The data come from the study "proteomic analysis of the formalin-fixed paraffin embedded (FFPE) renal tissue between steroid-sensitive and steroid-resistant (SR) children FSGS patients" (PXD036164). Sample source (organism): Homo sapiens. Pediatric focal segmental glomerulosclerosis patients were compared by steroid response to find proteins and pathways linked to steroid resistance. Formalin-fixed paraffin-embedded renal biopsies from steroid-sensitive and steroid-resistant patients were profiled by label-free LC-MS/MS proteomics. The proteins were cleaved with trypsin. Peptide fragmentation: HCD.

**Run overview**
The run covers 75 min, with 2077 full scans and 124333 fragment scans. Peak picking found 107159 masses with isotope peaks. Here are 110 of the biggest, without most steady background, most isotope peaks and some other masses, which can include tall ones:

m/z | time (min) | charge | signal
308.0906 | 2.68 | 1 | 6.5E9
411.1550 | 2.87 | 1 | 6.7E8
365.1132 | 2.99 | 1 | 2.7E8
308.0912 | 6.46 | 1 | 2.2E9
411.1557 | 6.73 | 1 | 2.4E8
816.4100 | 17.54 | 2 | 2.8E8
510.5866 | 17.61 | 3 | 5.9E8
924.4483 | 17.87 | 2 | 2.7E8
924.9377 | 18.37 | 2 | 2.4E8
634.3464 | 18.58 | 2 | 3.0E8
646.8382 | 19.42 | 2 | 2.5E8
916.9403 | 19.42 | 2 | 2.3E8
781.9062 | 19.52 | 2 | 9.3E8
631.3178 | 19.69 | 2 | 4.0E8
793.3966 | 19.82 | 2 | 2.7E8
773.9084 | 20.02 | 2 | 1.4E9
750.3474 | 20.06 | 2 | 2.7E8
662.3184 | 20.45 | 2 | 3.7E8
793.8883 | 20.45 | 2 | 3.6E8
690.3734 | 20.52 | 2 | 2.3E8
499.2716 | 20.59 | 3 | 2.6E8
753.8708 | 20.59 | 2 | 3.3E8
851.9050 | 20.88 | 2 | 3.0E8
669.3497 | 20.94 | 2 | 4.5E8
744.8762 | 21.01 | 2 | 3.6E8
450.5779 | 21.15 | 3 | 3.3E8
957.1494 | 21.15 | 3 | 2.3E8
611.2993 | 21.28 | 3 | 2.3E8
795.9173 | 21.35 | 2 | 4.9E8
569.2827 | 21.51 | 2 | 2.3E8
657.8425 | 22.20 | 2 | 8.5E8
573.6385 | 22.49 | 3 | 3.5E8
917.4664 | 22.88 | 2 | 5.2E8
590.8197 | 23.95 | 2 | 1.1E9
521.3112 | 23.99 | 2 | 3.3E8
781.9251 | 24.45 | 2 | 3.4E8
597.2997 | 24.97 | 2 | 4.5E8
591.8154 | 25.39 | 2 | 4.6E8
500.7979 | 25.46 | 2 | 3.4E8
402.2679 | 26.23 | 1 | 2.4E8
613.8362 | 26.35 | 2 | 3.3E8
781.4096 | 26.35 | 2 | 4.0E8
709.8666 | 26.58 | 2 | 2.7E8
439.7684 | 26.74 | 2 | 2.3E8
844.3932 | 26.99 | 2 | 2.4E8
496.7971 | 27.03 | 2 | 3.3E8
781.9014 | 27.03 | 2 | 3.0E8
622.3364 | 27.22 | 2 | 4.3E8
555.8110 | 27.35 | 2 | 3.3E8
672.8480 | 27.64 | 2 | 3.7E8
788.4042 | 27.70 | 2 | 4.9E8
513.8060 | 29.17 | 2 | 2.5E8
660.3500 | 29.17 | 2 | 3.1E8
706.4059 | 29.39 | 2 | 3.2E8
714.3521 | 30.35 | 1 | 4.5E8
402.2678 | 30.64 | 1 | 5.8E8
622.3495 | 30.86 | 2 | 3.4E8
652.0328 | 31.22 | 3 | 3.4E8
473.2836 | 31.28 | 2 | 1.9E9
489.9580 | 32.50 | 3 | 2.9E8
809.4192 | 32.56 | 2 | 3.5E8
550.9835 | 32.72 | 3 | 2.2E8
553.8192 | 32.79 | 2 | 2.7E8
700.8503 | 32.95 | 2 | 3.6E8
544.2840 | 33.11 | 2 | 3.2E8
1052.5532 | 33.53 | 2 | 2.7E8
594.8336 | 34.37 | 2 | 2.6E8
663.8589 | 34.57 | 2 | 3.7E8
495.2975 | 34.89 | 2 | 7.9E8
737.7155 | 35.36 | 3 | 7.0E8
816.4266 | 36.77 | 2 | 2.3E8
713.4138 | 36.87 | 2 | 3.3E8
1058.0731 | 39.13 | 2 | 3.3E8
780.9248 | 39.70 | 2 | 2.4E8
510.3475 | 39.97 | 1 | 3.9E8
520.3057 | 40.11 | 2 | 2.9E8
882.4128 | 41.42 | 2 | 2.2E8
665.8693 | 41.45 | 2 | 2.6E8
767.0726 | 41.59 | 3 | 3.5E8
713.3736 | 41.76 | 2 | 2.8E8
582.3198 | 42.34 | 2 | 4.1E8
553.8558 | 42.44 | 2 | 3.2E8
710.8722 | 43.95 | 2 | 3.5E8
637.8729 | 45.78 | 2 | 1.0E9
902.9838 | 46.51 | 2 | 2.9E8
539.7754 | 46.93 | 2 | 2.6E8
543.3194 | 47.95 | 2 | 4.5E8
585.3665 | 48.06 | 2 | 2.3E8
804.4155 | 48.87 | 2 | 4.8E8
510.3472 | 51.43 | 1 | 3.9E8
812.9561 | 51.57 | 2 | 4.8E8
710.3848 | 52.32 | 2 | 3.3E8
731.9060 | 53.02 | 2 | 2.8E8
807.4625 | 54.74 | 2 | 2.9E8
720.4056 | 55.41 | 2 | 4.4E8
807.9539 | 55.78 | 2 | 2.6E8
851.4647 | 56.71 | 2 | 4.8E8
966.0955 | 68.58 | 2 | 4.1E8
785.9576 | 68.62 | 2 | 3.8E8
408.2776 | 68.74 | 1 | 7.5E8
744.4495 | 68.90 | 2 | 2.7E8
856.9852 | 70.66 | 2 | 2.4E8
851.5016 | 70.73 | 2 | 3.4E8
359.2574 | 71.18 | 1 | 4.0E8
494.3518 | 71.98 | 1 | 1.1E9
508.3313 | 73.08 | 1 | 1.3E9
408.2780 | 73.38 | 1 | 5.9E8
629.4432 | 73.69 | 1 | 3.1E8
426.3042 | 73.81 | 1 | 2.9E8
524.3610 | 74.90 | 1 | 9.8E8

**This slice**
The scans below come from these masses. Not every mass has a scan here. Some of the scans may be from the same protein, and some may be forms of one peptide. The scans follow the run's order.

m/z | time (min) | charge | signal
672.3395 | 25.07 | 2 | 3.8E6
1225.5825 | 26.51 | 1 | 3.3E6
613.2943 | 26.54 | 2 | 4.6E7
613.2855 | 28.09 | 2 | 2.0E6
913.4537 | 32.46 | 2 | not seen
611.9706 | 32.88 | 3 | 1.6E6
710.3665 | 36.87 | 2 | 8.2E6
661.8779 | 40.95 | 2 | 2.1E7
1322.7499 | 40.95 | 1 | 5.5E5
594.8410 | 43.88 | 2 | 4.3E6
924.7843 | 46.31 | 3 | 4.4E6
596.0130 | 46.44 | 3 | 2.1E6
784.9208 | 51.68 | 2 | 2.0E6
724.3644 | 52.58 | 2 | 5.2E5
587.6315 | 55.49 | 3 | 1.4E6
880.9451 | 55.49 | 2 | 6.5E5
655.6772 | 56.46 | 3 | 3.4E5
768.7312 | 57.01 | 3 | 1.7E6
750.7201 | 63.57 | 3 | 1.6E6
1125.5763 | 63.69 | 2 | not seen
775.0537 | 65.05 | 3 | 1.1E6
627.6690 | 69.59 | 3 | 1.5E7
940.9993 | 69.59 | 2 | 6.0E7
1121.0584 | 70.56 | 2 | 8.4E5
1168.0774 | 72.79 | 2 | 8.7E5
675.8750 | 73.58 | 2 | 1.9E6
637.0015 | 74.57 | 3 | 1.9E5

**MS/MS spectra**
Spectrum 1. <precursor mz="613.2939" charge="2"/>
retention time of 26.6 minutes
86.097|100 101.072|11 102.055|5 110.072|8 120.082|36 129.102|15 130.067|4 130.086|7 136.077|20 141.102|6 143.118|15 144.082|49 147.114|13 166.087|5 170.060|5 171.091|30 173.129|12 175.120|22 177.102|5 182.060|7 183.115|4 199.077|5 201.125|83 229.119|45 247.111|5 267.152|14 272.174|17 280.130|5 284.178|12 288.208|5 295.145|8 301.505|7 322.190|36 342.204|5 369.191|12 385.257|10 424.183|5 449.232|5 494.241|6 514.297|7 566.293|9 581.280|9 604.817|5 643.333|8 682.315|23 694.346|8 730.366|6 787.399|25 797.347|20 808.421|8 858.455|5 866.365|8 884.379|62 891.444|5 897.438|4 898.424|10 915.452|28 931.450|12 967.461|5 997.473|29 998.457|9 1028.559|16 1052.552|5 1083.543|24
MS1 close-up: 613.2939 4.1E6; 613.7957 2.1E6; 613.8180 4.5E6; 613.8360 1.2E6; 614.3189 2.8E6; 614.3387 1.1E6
Peptide call: DIISDTSGDFR
Match confidence: confident
Source protein: Annexin A2 (ANXA2, P07355) (or a close relative)
Peaks accounted for: imm L/I at 86.10 | imm F at 120.08 | y1 at 175.12 | a2 at 201.13 | b2 at 229.12 | y2 at 322.19 | b3 at 342.20 | y4 at 494.24 | y5 at 581.28 | y6 at 682.32 | y7 at 797.35 | y8-H2O at 866.37 | y8 at 884.38 | y9 at 997.47

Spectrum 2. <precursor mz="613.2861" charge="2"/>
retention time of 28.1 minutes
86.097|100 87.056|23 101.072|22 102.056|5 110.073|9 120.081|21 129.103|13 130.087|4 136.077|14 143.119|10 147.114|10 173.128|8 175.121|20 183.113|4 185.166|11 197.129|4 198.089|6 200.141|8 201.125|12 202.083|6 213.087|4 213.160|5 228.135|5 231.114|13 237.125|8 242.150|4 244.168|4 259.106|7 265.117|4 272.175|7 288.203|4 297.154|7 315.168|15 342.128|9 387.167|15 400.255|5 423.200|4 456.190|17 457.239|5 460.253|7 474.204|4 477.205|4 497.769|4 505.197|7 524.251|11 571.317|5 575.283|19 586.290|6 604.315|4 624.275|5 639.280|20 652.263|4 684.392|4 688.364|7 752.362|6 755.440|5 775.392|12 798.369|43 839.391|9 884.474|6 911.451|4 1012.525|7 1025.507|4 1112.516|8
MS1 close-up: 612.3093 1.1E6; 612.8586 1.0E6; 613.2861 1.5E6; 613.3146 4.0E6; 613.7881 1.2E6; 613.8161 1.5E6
Peptide call: (pyro)-QFQSLDTTM(ox)R
Match confidence: confident
Source protein: Formimidoyltransferase-cyclodeaminase (FTCD, O95954)
Peaks accounted for: imm L/I at 86.10 | imm Q at 101.07 | imm F at 120.08 | y1 at 175.12 | a2 at 231.11 | b2 at 259.11 | b3 at 387.17 | y3 at 423.20 | b4-H2O at 456.19 | y4-CH4SO at 460.25 | b4 at 474.20 | y4 at 524.25 | y5-CH4SO at 575.28 | y5 at 639.28 | y6-CH4SO at 688.36 | y6 at 752.36 | y7-CH4SO at 775.39 | y7 at 839.39
Likely also present: ISNIPDEYFK, 2+, precursor 613.31. Ions: y1 at 147.11 | b2 at 201.13 | b3 at 315.17 | y4 at 586.29 | y6 at 798.37 | y7 at 911.45

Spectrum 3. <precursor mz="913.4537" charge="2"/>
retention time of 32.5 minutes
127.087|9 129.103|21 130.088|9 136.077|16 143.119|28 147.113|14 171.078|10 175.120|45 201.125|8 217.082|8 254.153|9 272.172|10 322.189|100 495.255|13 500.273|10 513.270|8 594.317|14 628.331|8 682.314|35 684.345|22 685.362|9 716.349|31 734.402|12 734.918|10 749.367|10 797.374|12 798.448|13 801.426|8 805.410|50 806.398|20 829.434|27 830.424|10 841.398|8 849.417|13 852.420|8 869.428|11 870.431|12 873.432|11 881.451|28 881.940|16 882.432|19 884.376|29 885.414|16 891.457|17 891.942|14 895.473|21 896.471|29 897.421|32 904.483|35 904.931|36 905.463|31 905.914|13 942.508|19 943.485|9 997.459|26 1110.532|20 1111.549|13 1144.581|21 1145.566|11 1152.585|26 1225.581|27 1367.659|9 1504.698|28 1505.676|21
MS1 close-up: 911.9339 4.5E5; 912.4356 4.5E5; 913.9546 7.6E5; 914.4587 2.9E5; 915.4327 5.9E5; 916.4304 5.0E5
Against scan 1, this peptide measures about 600.32 Da heavier. The peaks in common include scan 1's y1, y2, y6, y8 and y9. Moved by the same mass: scan 1's b2 to 829.43 (b7 here), b3 to 942.51 (b8 here).
Peptide call: TDLEK(me)DIISDTSGDFR
Match confidence: fairly confident
Source protein: Annexin A2 (ANXA2, P07355) (or a close relative)
Peaks accounted for: y1 at 175.12 | IS internal at 201.13 | b2 at 217.08 | y2 at 322.19 | DLEK(me) internal at 500.27 | y6 at 682.31 | y12++ at 684.35 | b6 at 716.35 | y14++ at 805.41 | b7 at 829.43 | y8 at 884.38 | precursor-NH3++ at 904.93 | b8 at 942.51 | y9 at 997.46 | y10 at 1110.53 | b10 at 1144.58 | y11 at 1225.58 | y12 at 1367.66 | b14 at 1504.70

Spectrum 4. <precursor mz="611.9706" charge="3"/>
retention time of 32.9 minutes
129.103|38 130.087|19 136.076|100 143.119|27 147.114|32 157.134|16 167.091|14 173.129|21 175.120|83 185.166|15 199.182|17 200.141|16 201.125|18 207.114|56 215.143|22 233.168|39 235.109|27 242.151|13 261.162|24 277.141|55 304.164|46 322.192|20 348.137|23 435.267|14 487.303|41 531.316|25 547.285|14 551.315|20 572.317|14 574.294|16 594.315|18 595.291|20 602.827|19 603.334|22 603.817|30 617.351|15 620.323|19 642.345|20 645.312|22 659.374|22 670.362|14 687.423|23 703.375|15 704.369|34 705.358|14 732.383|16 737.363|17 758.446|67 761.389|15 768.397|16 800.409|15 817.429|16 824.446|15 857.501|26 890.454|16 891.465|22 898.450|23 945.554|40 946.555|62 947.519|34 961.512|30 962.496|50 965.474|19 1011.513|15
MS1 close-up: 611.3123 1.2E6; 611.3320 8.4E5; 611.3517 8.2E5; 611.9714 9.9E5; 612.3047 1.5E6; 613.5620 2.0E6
Peptide call: AYNM(ox)VDIIH(cam)SVVDER
Match confidence: tentative
Next best: AYNM(ox)VDIIHSVVD(cam)ER [doubtful]
Localization is not certain.
Source protein: Propionyl-CoA carboxylase beta chain, mitochondrial (PCCB, P05166), if the peptide is right
Fragments explained for the leading candidate: imm Y at 136.08 | y1 at 175.12 | a2 at 207.11 | b2 at 235.11 | y2 at 304.16 | y10++ at 620.32 | y6 at 704.37 | y13-CH4SO++ at 768.40 | y13++ at 800.41 | y7 at 898.45 | y8 at 1011.51

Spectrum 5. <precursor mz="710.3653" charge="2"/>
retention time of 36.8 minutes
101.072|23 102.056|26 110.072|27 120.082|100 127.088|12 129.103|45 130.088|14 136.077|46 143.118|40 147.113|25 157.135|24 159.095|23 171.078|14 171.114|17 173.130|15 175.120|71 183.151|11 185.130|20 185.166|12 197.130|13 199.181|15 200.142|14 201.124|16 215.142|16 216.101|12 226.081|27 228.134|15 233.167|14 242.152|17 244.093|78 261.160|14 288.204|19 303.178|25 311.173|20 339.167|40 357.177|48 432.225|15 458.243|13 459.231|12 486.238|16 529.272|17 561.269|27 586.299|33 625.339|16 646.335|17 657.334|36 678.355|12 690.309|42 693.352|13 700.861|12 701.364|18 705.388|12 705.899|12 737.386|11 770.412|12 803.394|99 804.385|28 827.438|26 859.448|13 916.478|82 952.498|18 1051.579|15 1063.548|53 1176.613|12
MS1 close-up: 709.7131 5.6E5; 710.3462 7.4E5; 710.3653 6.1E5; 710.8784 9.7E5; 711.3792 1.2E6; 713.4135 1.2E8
Peptide call: ENLFILEEEQR
Match confidence: confident
Source protein: Formimidoyltransferase-cyclodeaminase (FTCD, O95954)
Peaks accounted for: imm Q at 101.07 | a1 at 102.06 | imm F at 120.08 | y1 at 175.12 | NL-CO internal at 200.14 | a2 at 216.10 | b2-H2O at 226.08 | NL internal at 228.13 | LF-CO internal at 233.17 | b2 at 244.09 | LF internal at 261.16 | y2 at 303.18 | b3-H2O at 339.17 | b3 at 357.18 | y3 at 432.23 | b4-H2O at 486.24 | y4 at 561.27 | y5 at 690.31 | precursor-H2O++ at 701.36 | y6 at 803.39 | b7 at 859.45 | y7 at 916.48 | y8 at 1063.55 | y9 at 1176.61

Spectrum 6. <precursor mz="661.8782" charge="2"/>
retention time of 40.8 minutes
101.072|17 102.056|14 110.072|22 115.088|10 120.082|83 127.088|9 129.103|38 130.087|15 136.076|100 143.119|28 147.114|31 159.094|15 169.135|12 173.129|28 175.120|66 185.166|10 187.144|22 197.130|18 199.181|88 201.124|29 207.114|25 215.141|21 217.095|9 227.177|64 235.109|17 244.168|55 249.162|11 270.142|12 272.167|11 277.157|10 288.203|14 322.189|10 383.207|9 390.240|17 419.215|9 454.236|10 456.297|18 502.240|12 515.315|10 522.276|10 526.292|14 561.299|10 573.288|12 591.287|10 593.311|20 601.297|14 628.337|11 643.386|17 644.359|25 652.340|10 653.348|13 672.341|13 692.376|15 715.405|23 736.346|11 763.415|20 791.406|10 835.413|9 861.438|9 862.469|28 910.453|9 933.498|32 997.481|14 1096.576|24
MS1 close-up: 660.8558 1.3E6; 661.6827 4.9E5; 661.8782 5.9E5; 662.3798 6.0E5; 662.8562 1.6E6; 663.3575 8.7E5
Peptide call: LLYAFAEATVPK
Match confidence: confident
Source protein: Propionyl-CoA carboxylase beta chain, mitochondrial (PCCB, P05166)
Peaks accounted for: imm E at 102.06 | imm F at 120.08 | y1-H2O at 129.10 | y1-NH3 at 130.09 | imm Y at 136.08 | y1 at 147.11 | VP-CO internal at 169.14 | TV-CO internal at 173.13 | VP internal at 197.13 | a2 at 199.18 | TV internal at 201.12 | YA-CO internal at 207.11 | b2 at 227.18 | YA internal at 235.11 | y2 at 244.17 | LY-CO internal at 249.16 | LY internal at 277.16 | b3 at 390.24 | y5 at 515.32 | y6 at 644.36 | precursor-NH3++ at 653.35 | y7 at 715.41 | b8-H2O at 861.44 | y8 at 862.47 | y9 at 933.50 | y10 at 1096.58

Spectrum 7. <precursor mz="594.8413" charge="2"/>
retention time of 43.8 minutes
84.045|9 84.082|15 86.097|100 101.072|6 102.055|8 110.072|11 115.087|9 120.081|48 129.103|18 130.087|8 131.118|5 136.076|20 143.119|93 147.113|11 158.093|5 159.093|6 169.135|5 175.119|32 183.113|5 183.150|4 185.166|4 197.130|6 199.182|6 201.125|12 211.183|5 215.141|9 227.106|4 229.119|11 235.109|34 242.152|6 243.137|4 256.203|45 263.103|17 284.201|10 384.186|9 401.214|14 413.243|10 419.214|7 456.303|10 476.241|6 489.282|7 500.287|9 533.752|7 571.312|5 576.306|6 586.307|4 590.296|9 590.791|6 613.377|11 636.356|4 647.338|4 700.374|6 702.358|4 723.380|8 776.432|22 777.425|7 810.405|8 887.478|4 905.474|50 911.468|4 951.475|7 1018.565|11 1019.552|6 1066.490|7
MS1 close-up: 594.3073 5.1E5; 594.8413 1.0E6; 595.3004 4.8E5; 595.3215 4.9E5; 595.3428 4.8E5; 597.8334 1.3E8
Peptide call: (cam)-IIEYLVPER
Match confidence: fairly confident
Source protein: Formimidoyltransferase-cyclodeaminase (FTCD, O95954)
Peaks accounted for: imm E-H2O at 84.05 | imm L/I at 86.10 | imm E at 102.06 | imm Y at 136.08 | a1 at 143.12 | y1-NH3 at 158.09 | VP-CO internal at 169.14 | y1 at 175.12 | VP internal at 197.13 | IE-CO internal at 215.14 | PE internal at 227.11 | IE internal at 243.14 | a2 at 256.20 | b2 at 284.20 | y3-NH3 at 384.19 | y3 at 401.21 | b3 at 413.24 | y4 at 500.29 | b4 at 576.31 | y5 at 613.38 | y6 at 776.43 | y7-H2O at 887.48 | y7 at 905.47 | y8 at 1018.57

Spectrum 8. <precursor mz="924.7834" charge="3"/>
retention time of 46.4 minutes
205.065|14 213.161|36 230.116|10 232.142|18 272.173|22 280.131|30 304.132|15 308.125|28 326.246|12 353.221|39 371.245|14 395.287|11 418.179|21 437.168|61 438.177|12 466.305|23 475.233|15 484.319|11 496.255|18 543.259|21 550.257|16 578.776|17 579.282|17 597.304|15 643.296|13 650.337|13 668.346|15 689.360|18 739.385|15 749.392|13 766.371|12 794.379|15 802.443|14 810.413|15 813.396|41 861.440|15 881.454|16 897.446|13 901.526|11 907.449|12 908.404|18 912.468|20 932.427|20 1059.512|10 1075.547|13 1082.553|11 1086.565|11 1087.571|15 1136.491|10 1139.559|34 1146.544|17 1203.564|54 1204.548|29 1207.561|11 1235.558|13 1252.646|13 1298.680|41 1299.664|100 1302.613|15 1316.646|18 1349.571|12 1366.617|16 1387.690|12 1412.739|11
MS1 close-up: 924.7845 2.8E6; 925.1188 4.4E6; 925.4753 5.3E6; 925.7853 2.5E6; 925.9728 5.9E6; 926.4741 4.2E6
Peptide call: SAAPGGGSVAAAAAAM(ox)GAALGSMVGLM(diox)TYGR
Match confidence: doubtful
Next best: SAAPGGGSVAAAAAAM(ox)GAALGSM(diox)VGLMTYGR [doubtful]; SAAP(ox)GGGSVAAAAAAMGAALGSM(diox)VGLMTYGR [doubtful]
Localization is not certain.
Source protein: Formimidoyltransferase-cyclodeaminase (FTCD, O95954), if the peptide is right
Fragments explained for the leading candidate: b3 at 230.12 | y2 at 232.14 | y4 at 496.26 | b12 at 897.45 | y9 at 1059.51 | y10 at 1146.54 | y11 at 1203.56 | y12 at 1316.65 | y13 at 1387.69

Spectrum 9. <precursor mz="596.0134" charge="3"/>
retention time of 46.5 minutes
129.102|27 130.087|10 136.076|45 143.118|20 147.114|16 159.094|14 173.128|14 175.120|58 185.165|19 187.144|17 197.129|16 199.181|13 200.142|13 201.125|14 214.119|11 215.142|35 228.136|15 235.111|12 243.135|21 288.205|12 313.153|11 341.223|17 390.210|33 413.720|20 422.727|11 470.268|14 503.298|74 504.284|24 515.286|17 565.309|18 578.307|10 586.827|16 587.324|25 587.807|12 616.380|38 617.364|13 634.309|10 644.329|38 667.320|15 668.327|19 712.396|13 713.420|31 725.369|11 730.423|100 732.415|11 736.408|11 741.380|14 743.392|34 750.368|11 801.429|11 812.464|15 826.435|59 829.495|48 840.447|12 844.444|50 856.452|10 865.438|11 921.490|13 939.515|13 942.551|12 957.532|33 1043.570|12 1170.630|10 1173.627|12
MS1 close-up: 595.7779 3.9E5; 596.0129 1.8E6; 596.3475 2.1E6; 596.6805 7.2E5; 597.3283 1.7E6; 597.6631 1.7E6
Peptide call: TK(me)GVDEVTIVNILTNR
Match confidence: leaning
Next best: TKGVD(me)EVTIVNILTNR [doubtful]
Localization is not certain.
Source protein: Annexin A2 (ANXA2, P07355)
Fragments explained for the leading candidate: VT-CO internal at 173.13 | y1 at 175.12 | TI-CO internal at 187.14 | TI-H2O internal at 197.13 | K(me)G internal at 200.14 | VT internal at 201.13 | VN internal at 214.12 | TI internal at 215.14 | NI internal at 228.14 | NIL internal at 341.22 | y3 at 390.21 | b8-H2O++ at 413.72 | b8++ at 422.73 | b9-H2O++ at 470.27 | y4 at 503.30 | b5 at 515.29 | y5 at 616.38 | b6 at 644.33 | y6 at 730.42 | b7 at 743.39 | y7-NH3 at 812.46 | b8-H2O at 826.44 | y7 at 829.50 | b8 at 844.44 | b9-H2O at 939.52 | b9 at 957.53 | b11 at 1170.63

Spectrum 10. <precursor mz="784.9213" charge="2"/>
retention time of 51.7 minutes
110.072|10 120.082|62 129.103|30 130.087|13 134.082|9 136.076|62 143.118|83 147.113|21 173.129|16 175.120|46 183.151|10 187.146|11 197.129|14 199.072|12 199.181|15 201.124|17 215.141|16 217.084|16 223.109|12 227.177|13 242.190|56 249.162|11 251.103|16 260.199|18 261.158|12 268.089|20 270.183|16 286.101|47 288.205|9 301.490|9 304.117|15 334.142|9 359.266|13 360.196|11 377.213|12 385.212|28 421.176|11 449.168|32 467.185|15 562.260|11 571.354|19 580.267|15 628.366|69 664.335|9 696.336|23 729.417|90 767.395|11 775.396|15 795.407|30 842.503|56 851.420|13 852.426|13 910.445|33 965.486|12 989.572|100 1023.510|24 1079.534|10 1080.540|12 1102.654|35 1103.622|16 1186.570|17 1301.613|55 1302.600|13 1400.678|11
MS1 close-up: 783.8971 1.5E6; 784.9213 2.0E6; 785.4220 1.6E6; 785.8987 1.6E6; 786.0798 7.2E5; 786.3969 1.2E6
Peptide call: not identified

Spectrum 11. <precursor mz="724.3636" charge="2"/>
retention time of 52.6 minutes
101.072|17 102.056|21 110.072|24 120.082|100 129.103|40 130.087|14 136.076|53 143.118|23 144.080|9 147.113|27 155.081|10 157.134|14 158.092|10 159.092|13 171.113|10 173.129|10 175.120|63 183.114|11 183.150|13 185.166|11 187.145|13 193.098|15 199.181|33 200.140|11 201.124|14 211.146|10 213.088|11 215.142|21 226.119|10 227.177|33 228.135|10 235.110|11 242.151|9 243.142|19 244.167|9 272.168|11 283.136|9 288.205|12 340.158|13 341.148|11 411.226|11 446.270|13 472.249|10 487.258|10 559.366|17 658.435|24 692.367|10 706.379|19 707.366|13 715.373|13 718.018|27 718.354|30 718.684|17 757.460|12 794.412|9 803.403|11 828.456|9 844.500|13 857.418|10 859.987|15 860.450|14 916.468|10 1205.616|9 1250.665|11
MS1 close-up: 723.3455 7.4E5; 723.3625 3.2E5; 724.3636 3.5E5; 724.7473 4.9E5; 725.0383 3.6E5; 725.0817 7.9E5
Peptide call: none found

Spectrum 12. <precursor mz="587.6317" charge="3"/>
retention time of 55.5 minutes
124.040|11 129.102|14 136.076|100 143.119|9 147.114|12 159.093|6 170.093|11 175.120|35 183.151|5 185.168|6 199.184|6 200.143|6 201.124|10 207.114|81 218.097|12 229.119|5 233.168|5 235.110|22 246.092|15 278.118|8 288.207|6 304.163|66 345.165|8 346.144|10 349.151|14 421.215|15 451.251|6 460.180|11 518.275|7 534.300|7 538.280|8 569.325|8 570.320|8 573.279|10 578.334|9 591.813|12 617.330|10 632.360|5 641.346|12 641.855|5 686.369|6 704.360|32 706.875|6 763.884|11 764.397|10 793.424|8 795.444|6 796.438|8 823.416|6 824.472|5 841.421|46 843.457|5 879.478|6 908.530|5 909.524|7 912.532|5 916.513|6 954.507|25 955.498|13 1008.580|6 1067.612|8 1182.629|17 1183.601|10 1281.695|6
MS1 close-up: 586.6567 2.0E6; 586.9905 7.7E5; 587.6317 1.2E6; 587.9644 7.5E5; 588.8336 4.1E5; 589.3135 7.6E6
Peptide call: AYNMVDIIHSVVDER
Match confidence: confident
Source protein: Propionyl-CoA carboxylase beta chain, mitochondrial (PCCB, P05166)
Peaks accounted for: imm Y at 136.08 | y1 at 175.12 | DI-CO internal at 201.12 | a2 at 207.11 | NM-CO internal at 218.10 | DI internal at 229.12 | b2 at 235.11 | NM internal at 246.09 | YN internal at 278.12 | y2 at 304.16 | MVD internal at 346.14 | b3 at 349.15 | y7++ at 421.22 | y9++ at 534.30 | y10++ at 591.81 | y5 at 617.33 | y11++ at 641.35 | y6 at 704.36 | y12++ at 706.88 | y13++ at 763.88 | y7-H2O at 823.42 | y7 at 841.42 | y8 at 954.51 | y10 at 1182.63 | y11 at 1281.70

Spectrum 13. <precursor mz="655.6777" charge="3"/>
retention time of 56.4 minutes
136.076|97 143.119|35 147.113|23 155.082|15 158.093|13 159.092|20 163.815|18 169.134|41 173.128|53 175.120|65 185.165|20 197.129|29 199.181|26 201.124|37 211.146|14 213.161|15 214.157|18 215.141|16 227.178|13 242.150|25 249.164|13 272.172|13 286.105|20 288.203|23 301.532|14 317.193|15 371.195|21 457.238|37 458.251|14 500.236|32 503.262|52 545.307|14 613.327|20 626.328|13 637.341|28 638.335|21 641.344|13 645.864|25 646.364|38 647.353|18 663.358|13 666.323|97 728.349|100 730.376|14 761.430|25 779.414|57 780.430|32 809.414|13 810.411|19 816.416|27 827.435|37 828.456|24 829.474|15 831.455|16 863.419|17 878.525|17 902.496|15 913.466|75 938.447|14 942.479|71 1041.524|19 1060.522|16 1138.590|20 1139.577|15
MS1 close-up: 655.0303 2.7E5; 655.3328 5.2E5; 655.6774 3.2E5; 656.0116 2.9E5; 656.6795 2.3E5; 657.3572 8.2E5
Peptide call: (cam)-LAEELDVPVYLYGEAAR
Match confidence: leaning
Source protein: Formimidoyltransferase-cyclodeaminase (FTCD, O95954), if the peptide is right
Peaks accounted for: imm Y at 136.08 | a1 at 143.12 | y1-NH3 at 158.09 | VP-CO internal at 169.13 | y1 at 175.12 | VP internal at 197.13 | a2 at 214.16 | b2 at 242.15 | y3 at 317.19 | b3 at 371.20 | b4 at 500.24 | y5 at 503.26 | b5 at 613.33 | y6 at 666.32 | b6 at 728.35 | y7 at 779.41 | b7-H2O at 809.41 | y8 at 942.48 | y9 at 1041.52 | y10 at 1138.59

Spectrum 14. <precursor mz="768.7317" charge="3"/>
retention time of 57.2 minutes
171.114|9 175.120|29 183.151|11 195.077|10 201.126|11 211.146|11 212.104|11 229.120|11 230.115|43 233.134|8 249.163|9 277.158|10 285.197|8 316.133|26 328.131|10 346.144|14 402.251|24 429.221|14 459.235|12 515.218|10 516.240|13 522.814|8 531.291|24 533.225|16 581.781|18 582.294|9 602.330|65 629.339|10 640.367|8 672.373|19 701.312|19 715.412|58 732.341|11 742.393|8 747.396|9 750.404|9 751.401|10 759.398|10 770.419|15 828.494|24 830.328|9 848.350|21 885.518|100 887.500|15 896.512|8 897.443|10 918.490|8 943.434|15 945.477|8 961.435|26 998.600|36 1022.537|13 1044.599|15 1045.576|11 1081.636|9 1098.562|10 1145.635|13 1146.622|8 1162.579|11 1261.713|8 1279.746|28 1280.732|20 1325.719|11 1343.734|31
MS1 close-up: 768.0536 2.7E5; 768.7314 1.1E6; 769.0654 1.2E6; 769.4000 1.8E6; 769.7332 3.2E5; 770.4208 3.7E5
Peptide call: TQTSDPAM(ox)LPTM(ox)IGLLAEAGVR
Match confidence: confident
Source protein: D-3-phosphoglycerate dehydrogenase (PHGDH, O43175)
Peaks accounted for: IG internal at 171.11 | y1 at 175.12 | LP-CO internal at 183.15 | LP internal at 211.15 | b2-H2O at 212.10 | b2 at 230.12 | PAM(ox) internal at 316.13 | PTM(ox) internal at 346.14 | y4 at 402.25 | PAM(ox)L internal at 429.22 | b5-H2O at 515.22 | y5 at 531.29 | b5 at 533.23 | y6 at 602.33 | PTM(ox)IGL internal at 629.34 | y13++ at 672.37 | b7 at 701.31 | y7 at 715.41 | precursor-CH4SO+++ at 747.40 | y8 at 828.49 | b8-H2O at 830.33 | b8 at 848.35 | y9 at 885.52 | b9-H2O at 943.43 | b9 at 961.44 | y10 at 998.60 | y11-CH4SO at 1081.64 | y11 at 1145.64 | y13-CH4SO at 1279.75 | y13-H2O at 1325.72 | y13 at 1343.73

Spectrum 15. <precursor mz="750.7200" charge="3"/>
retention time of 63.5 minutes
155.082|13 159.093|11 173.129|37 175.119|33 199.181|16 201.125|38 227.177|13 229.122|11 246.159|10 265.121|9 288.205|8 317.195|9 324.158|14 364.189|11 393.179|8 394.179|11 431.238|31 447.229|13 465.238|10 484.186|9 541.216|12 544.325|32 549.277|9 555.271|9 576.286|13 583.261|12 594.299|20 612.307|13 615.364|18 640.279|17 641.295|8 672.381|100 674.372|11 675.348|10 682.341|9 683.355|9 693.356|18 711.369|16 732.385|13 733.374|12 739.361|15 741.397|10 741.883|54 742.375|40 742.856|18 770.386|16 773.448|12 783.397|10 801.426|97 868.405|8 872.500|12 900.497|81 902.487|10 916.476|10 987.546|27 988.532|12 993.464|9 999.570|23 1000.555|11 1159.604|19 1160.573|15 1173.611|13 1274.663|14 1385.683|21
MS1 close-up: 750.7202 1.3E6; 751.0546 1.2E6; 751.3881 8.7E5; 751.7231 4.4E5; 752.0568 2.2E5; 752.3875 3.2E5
Peptide call: TVYTFVGPPEC(cam)VVEGALNAAR
Match confidence: confident
Source protein: Formimidoyltransferase-cyclodeaminase (FTCD, O95954)
Peaks accounted for: GP internal at 155.08 | a2 at 173.13 | y1 at 175.12 | b2 at 201.13 | VE internal at 229.12 | y2 at 246.16 | YT internal at 265.12 | y3 at 317.20 | PPE internal at 324.16 | b3 at 364.19 | y4 at 431.24 | b4-H2O at 447.23 | b4 at 465.24 | y5 at 544.33 | PPEC(cam)V internal at 583.26 | b5-H2O at 594.30 | b5 at 612.31 | y6 at 615.36 | y7 at 672.38 | y13++ at 693.36 | b6 at 711.37 | y14-NH3++ at 733.37 | y14++ at 741.88 | y15++ at 770.39 | y8 at 801.43 | y9 at 900.50 | y10 at 999.57 | y11 at 1159.60 | y13 at 1385.68

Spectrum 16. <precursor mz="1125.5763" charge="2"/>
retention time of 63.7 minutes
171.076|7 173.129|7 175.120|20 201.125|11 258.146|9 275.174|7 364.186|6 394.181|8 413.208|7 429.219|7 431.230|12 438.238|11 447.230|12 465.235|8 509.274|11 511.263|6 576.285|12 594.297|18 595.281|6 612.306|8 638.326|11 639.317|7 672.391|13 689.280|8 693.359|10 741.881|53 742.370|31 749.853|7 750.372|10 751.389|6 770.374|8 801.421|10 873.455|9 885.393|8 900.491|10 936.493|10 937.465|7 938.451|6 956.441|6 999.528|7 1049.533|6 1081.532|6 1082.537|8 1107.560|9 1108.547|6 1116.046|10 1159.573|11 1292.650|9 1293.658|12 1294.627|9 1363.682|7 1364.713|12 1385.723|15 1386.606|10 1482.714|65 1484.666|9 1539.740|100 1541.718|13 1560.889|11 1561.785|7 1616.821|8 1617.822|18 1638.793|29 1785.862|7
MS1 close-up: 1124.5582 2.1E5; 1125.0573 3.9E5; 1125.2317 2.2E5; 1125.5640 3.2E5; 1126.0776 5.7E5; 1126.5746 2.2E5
The same neutral mass as scan 15, in a different charge state and at about the same time. The peaks in common include scan 15's y1, y4, y7, y8, y9, y13++, y14++ and y15++.
Peptide call: TVYTFVGPPEC(cam)VVEGALNAAR
Match confidence: confident
Source protein: Formimidoyltransferase-cyclodeaminase (FTCD, O95954)
Peaks accounted for: a2 at 173.13 | y1 at 175.12 | b2 at 201.13 | b3 at 364.19 | y4 at 431.23 | b4-H2O at 447.23 | b4 at 465.24 | b5-H2O at 594.30 | b5 at 612.31 | y7 at 672.39 | y13++ at 693.36 | y14++ at 741.88 | b7-H2O at 750.37 | y15++ at 770.37 | y8 at 801.42 | y9 at 900.49 | y11 at 1159.57 | y14 at 1482.71 | y15 at 1539.74 | y17 at 1785.86

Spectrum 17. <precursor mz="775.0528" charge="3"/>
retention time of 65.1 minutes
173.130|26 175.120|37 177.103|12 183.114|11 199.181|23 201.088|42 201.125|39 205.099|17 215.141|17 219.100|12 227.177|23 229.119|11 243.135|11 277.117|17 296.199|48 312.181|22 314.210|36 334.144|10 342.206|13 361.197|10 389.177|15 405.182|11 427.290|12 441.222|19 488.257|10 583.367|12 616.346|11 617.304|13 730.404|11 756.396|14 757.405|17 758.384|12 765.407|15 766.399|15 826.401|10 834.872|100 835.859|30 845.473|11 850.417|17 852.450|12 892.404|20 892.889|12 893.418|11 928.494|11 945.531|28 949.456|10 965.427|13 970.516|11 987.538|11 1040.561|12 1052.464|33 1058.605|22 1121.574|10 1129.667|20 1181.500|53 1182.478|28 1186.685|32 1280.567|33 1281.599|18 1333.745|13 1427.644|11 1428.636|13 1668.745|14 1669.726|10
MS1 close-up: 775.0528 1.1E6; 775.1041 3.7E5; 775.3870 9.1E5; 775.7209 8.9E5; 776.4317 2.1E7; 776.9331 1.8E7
Peptide call: ISLLLDPGSFVESDM(diox)FVEHR
Match confidence: fairly confident
Source protein: Propionyl-CoA carboxylase beta chain, mitochondrial (PCCB, P05166)
Peaks accounted for: a2 at 173.13 | y1 at 175.12 | b2-H2O at 183.11 | LL-CO internal at 199.18 | b2 at 201.13 | LL internal at 227.18 | LD internal at 229.12 | b3-H2O at 296.20 | y2 at 312.18 | b3 at 314.21 | LLD internal at 342.21 | b4 at 427.29 | y3 at 441.22 | PGSFV internal at 488.26 | y14++ at 834.87 | y15++ at 892.40 | y7 at 965.43 | y8 at 1052.46 | y9 at 1181.50 | y10 at 1280.57 | y11 at 1427.64 | y11 isotope at 1428.64 | y14 at 1668.75

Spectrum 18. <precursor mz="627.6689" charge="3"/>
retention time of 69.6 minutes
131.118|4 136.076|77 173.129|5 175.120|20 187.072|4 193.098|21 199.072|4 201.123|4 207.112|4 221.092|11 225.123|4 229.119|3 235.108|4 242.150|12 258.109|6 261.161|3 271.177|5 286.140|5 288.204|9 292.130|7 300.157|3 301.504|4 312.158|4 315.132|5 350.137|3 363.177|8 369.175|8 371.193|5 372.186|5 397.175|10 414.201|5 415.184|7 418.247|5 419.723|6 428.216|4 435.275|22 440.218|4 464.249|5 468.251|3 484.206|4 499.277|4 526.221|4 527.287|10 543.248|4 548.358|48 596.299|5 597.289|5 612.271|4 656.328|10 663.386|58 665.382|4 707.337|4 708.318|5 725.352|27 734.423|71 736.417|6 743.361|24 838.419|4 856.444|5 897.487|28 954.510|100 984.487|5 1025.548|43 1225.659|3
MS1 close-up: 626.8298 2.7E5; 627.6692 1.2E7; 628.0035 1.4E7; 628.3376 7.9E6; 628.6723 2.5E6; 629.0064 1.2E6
Peptide call: IQEGVESLAGYADIFLR
Match confidence: confident
Source protein: Propionyl-CoA carboxylase beta chain, mitochondrial (PCCB, P05166)
Peaks accounted for: imm Y at 136.08 | SL-CO internal at 173.13 | y1 at 175.12 | EG internal at 187.07 | GY-CO internal at 193.10 | SL internal at 201.12 | YA-CO internal at 207.11 | GY internal at 221.09 | b2-NH3 at 225.12 | VE internal at 229.12 | YA internal at 235.11 | b2 at 242.15 | QE internal at 258.11 | IF internal at 261.16 | y2-NH3 at 271.18 | EGV internal at 286.14 | y2 at 288.20 | AGY internal at 292.13 | ADI internal at 300.16 | QEG internal at 315.13 | YAD internal at 350.14 | b3 at 371.19 | QEGV internal at 414.20 | EGVE internal at 415.18 | y3-NH3 at 418.25 | b4 at 428.22 | y3 at 435.28 | b5 at 527.29 | y4 at 548.36 | b6 at 656.33 | y5 at 663.39 | b7-H2O at 725.35 | y6 at 734.42 | b7 at 743.36 | b8 at 856.44 | y7 at 897.49 | y8 at 954.51 | y9 at 1025.55 | y11 at 1225.66

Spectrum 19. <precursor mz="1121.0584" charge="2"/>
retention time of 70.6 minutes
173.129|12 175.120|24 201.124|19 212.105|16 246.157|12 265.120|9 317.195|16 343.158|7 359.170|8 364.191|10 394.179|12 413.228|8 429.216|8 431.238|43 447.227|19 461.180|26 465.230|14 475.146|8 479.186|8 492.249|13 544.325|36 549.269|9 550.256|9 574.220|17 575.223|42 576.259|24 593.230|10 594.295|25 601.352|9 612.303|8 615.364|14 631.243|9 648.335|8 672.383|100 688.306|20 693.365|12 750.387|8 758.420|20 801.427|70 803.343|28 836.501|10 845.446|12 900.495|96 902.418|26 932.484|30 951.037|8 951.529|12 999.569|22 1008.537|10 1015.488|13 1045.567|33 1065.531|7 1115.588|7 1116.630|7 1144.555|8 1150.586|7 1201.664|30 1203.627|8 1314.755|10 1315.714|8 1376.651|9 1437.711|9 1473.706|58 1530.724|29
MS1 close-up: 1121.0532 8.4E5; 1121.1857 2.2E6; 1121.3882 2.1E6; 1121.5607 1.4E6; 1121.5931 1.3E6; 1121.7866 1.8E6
Compared with scan 16, the neutral mass is about 9.04 Da lighter. Recurring here: scan 16's b3, b4, b5, y1, y4, y7, y8 and y9. Moved by the same mass: that scan's y14 to 1473.71, y15 to 1530.72.
Peptide call: TVYTFVGPPEC(triox)VVEGALNAAR
Match confidence: fairly confident
Source protein: Formimidoyltransferase-cyclodeaminase (FTCD, O95954)
Peaks accounted for: a2 at 173.13 | y1 at 175.12 | b2 at 201.12 | y2 at 246.16 | YT internal at 265.12 | y3 at 317.20 | b3 at 364.19 | y4-H2O at 413.23 | y4 at 431.24 | b4-H2O at 447.23 | b4 at 465.23 | EC(triox)VV internal at 479.19 | y5 at 544.33 | PPEC(triox)V internal at 574.22 | b5-H2O at 594.30 | b5 at 612.30 | y6 at 615.36 | y7 at 672.38 | b6-H2O at 693.37 | b7-H2O at 750.39 | y8 at 801.43 | y9 at 900.50 | y10 at 999.57 | y13 at 1376.65 | y14 at 1473.71 | y15 at 1530.72

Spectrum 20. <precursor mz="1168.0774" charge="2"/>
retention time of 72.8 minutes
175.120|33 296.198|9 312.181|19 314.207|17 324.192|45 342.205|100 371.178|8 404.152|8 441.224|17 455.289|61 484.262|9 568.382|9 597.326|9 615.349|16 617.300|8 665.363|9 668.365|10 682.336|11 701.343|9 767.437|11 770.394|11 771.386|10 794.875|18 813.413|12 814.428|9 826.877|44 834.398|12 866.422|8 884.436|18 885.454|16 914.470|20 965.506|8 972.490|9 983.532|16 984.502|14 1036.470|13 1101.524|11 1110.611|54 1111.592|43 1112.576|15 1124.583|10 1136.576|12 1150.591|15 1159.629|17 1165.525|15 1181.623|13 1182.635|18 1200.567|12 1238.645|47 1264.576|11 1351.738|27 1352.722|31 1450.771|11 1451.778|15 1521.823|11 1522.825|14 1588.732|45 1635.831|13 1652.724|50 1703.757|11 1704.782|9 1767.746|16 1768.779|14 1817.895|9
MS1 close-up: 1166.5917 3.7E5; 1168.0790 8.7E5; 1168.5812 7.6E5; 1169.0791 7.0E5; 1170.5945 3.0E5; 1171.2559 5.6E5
Against scan 17, the neutral mass is about 12.00 Da heavier. Shared peaks include scan 17's y1, y2 and y3.
Peptide call: (fo)-ISLLLDPGSFVESDM(ox)FVEHR
Match confidence: fairly confident
Source protein: Propionyl-CoA carboxylase beta chain, mitochondrial (PCCB, P05166)
Peaks accounted for: y1 at 175.12 | y2 at 312.18 | a3 at 314.21 | b3-H2O at 324.19 | b3 at 342.21 | y3 at 441.22 | b4 at 455.29 | b5 at 568.38 | PGSFVE internal at 617.30 | y14-CH4SO++ at 794.88 | y14++ at 826.88 | y6 at 834.40 | y8 at 1036.47 | y10-CH4SO at 1200.57 | y10 at 1264.58 | y14 at 1652.72 | y15 at 1767.75

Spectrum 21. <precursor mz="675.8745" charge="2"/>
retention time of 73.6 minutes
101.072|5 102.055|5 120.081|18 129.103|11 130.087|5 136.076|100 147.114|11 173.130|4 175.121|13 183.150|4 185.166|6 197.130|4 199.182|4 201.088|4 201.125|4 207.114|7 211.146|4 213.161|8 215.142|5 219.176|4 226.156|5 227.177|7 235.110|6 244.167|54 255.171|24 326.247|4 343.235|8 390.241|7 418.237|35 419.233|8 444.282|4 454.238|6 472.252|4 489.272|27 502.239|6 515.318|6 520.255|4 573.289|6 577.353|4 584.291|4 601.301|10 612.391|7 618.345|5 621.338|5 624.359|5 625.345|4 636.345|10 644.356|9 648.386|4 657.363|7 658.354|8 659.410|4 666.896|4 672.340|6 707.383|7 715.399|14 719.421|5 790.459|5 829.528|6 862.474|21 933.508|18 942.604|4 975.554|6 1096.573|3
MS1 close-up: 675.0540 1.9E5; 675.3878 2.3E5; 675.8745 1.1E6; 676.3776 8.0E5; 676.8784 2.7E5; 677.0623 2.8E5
Against scan 6, the neutral mass is about 27.99 Da heavier. Shared peaks include scan 6's y1, y2, y5, y6, y7, y8, y9 and y10. Moved by the same mass: scan 6's b2 to 255.17, b3 to 418.24.
Peptide call: (fo)-LLYAFAEATVPK
Match confidence: fairly confident
Source protein: Propionyl-CoA carboxylase beta chain, mitochondrial (PCCB, P05166)
Peaks accounted for: imm E at 102.06 | imm F at 120.08 | y1-H2O at 129.10 | y1-NH3 at 130.09 | imm Y at 136.08 | y1 at 147.11 | TV-CO internal at 173.13 | VP internal at 197.13 | AE internal at 201.09 | TV internal at 201.13 | YA-CO internal at 207.11 | y2-H2O at 226.16 | a2 at 227.18 | YA internal at 235.11 | y2 at 244.17 | b2 at 255.17 | y3 at 343.24 | a3 at 390.24 | b3 at 418.24 | y4 at 444.28 | b4 at 489.27 | y5 at 515.32 | b5 at 636.35 | y6 at 644.36 | b6 at 707.38 | y7 at 715.40 | y8 at 862.47 | y9 at 933.51 | y10 at 1096.57

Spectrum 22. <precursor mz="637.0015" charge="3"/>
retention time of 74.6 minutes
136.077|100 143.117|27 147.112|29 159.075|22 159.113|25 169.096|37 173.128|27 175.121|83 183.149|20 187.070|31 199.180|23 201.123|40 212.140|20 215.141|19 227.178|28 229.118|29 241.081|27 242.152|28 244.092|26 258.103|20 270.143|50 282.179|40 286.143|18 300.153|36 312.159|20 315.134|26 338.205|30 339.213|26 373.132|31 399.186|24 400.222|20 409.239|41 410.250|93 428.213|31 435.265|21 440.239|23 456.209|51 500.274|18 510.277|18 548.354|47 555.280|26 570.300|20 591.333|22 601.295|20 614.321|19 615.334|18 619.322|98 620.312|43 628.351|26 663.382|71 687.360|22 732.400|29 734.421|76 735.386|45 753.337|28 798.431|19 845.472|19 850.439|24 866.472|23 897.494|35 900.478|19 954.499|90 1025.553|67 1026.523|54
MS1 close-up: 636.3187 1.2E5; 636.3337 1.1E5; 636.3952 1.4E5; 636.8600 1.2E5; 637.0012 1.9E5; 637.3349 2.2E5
Relative to scan 18, the neutral mass is about 28.00 Da heavier. Shared peaks include scan 18's y1, y3, y4, y5, y6, y7, y8 and y9. Shifted by that mass: that scan's b2 to 270.14, b3 to 399.19, b4 to 456.21, b5 to 555.28.
Peptide call: (fo)-IQEGVESLAGYADIFLR
Match confidence: fairly confident
Source protein: Propionyl-CoA carboxylase beta chain, mitochondrial (PCCB, P05166)
Peaks accounted for: imm Y at 136.08 | y1 at 175.12 | a2 at 242.15 | b2 at 270.14 | ADI internal at 300.15 | b3 at 399.19 | a4 at 428.21 | y3 at 435.27 | y7-H2O++ at 440.24 | b4 at 456.21 | y4 at 548.35 | b5 at 555.28 | y5 at 663.38 | y6 at 734.42 | b7-H2O at 753.34 | y7 at 897.49 | y8 at 954.50 | y9 at 1025.55

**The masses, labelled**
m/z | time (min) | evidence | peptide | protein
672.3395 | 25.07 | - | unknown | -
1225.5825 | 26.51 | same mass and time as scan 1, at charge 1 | DIISDTSGDFR | ANXA2 (or a close relative)
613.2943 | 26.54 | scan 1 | DIISDTSGDFR | ANXA2 (or a close relative)
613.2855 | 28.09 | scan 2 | (pyro)-QFQSLDTTM(ox)R | FTCD
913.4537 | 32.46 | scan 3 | TDLEK(me)DIISDTSGDFR | ANXA2 (or a close relative)
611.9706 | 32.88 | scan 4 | AYNM(ox)VDIIH(cam)SVVDER (only a guess) | PCCB, if the peptide is right
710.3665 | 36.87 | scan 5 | ENLFILEEEQR | FTCD
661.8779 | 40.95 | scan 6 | LLYAFAEATVPK | PCCB
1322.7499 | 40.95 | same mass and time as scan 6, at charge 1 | LLYAFAEATVPK | PCCB
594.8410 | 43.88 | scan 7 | (cam)-IIEYLVPER | FTCD
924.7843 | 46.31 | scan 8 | SAAPGGGSVAAAAAAM(ox)GAALGSMVGLM(diox)TYGR (only a guess) | FTCD, if the peptide is right
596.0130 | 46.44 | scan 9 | TK(me)GVDEVTIVNILTNR (site uncertain) | ANXA2
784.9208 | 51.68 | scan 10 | unknown | -
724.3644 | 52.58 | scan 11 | unknown | -
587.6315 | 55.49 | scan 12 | AYNMVDIIHSVVDER | PCCB
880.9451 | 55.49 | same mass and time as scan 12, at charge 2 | AYNMVDIIHSVVDER | PCCB
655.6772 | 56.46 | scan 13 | (cam)-LAEELDVPVYLYGEAAR (uncertain) | FTCD, if the peptide is right
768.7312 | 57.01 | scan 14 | TQTSDPAM(ox)LPTM(ox)IGLLAEAGVR | PHGDH
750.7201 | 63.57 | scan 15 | TVYTFVGPPEC(cam)VVEGALNAAR | FTCD
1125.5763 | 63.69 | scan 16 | TVYTFVGPPEC(cam)VVEGALNAAR | FTCD
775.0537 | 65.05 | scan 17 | ISLLLDPGSFVESDM(diox)FVEHR | PCCB
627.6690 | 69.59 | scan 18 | IQEGVESLAGYADIFLR | PCCB
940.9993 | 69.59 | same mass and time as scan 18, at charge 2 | IQEGVESLAGYADIFLR | PCCB
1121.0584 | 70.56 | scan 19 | TVYTFVGPPEC(triox)VVEGALNAAR | FTCD
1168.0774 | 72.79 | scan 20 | (fo)-ISLLLDPGSFVESDM(ox)FVEHR | PCCB
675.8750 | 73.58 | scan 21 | (fo)-LLYAFAEATVPK | PCCB
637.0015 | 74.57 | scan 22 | (fo)-IQEGVESLAGYADIFLR | PCCB

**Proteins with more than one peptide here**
- Scans 1, 3 and 9: 3 peptides of Annexin A2 (ANXA2, P07355). These scans cover residues 48-63 and 153-168 of its 339 residues. 2 of the peptides could also come from a close relative.
- Scans 2, 5, 7, 15, 16 and 19: 4 peptides of Formimidoyltransferase-cyclodeaminase (FTCD, O95954). These scans cover residues 47-67, 289-299, 321-329 and 383-392 of its 541 residues. Scans 8 and 13 may belong here too.
- Scans 6, 12, 17, 18, 20, 21 and 22: 4 peptides of Propionyl-CoA carboxylase beta chain, mitochondrial (PCCB, P05166). These scans cover residues 70-89, 166-182, 313-327 and 415-426 of its 539 residues. Scan 4 may belong here too.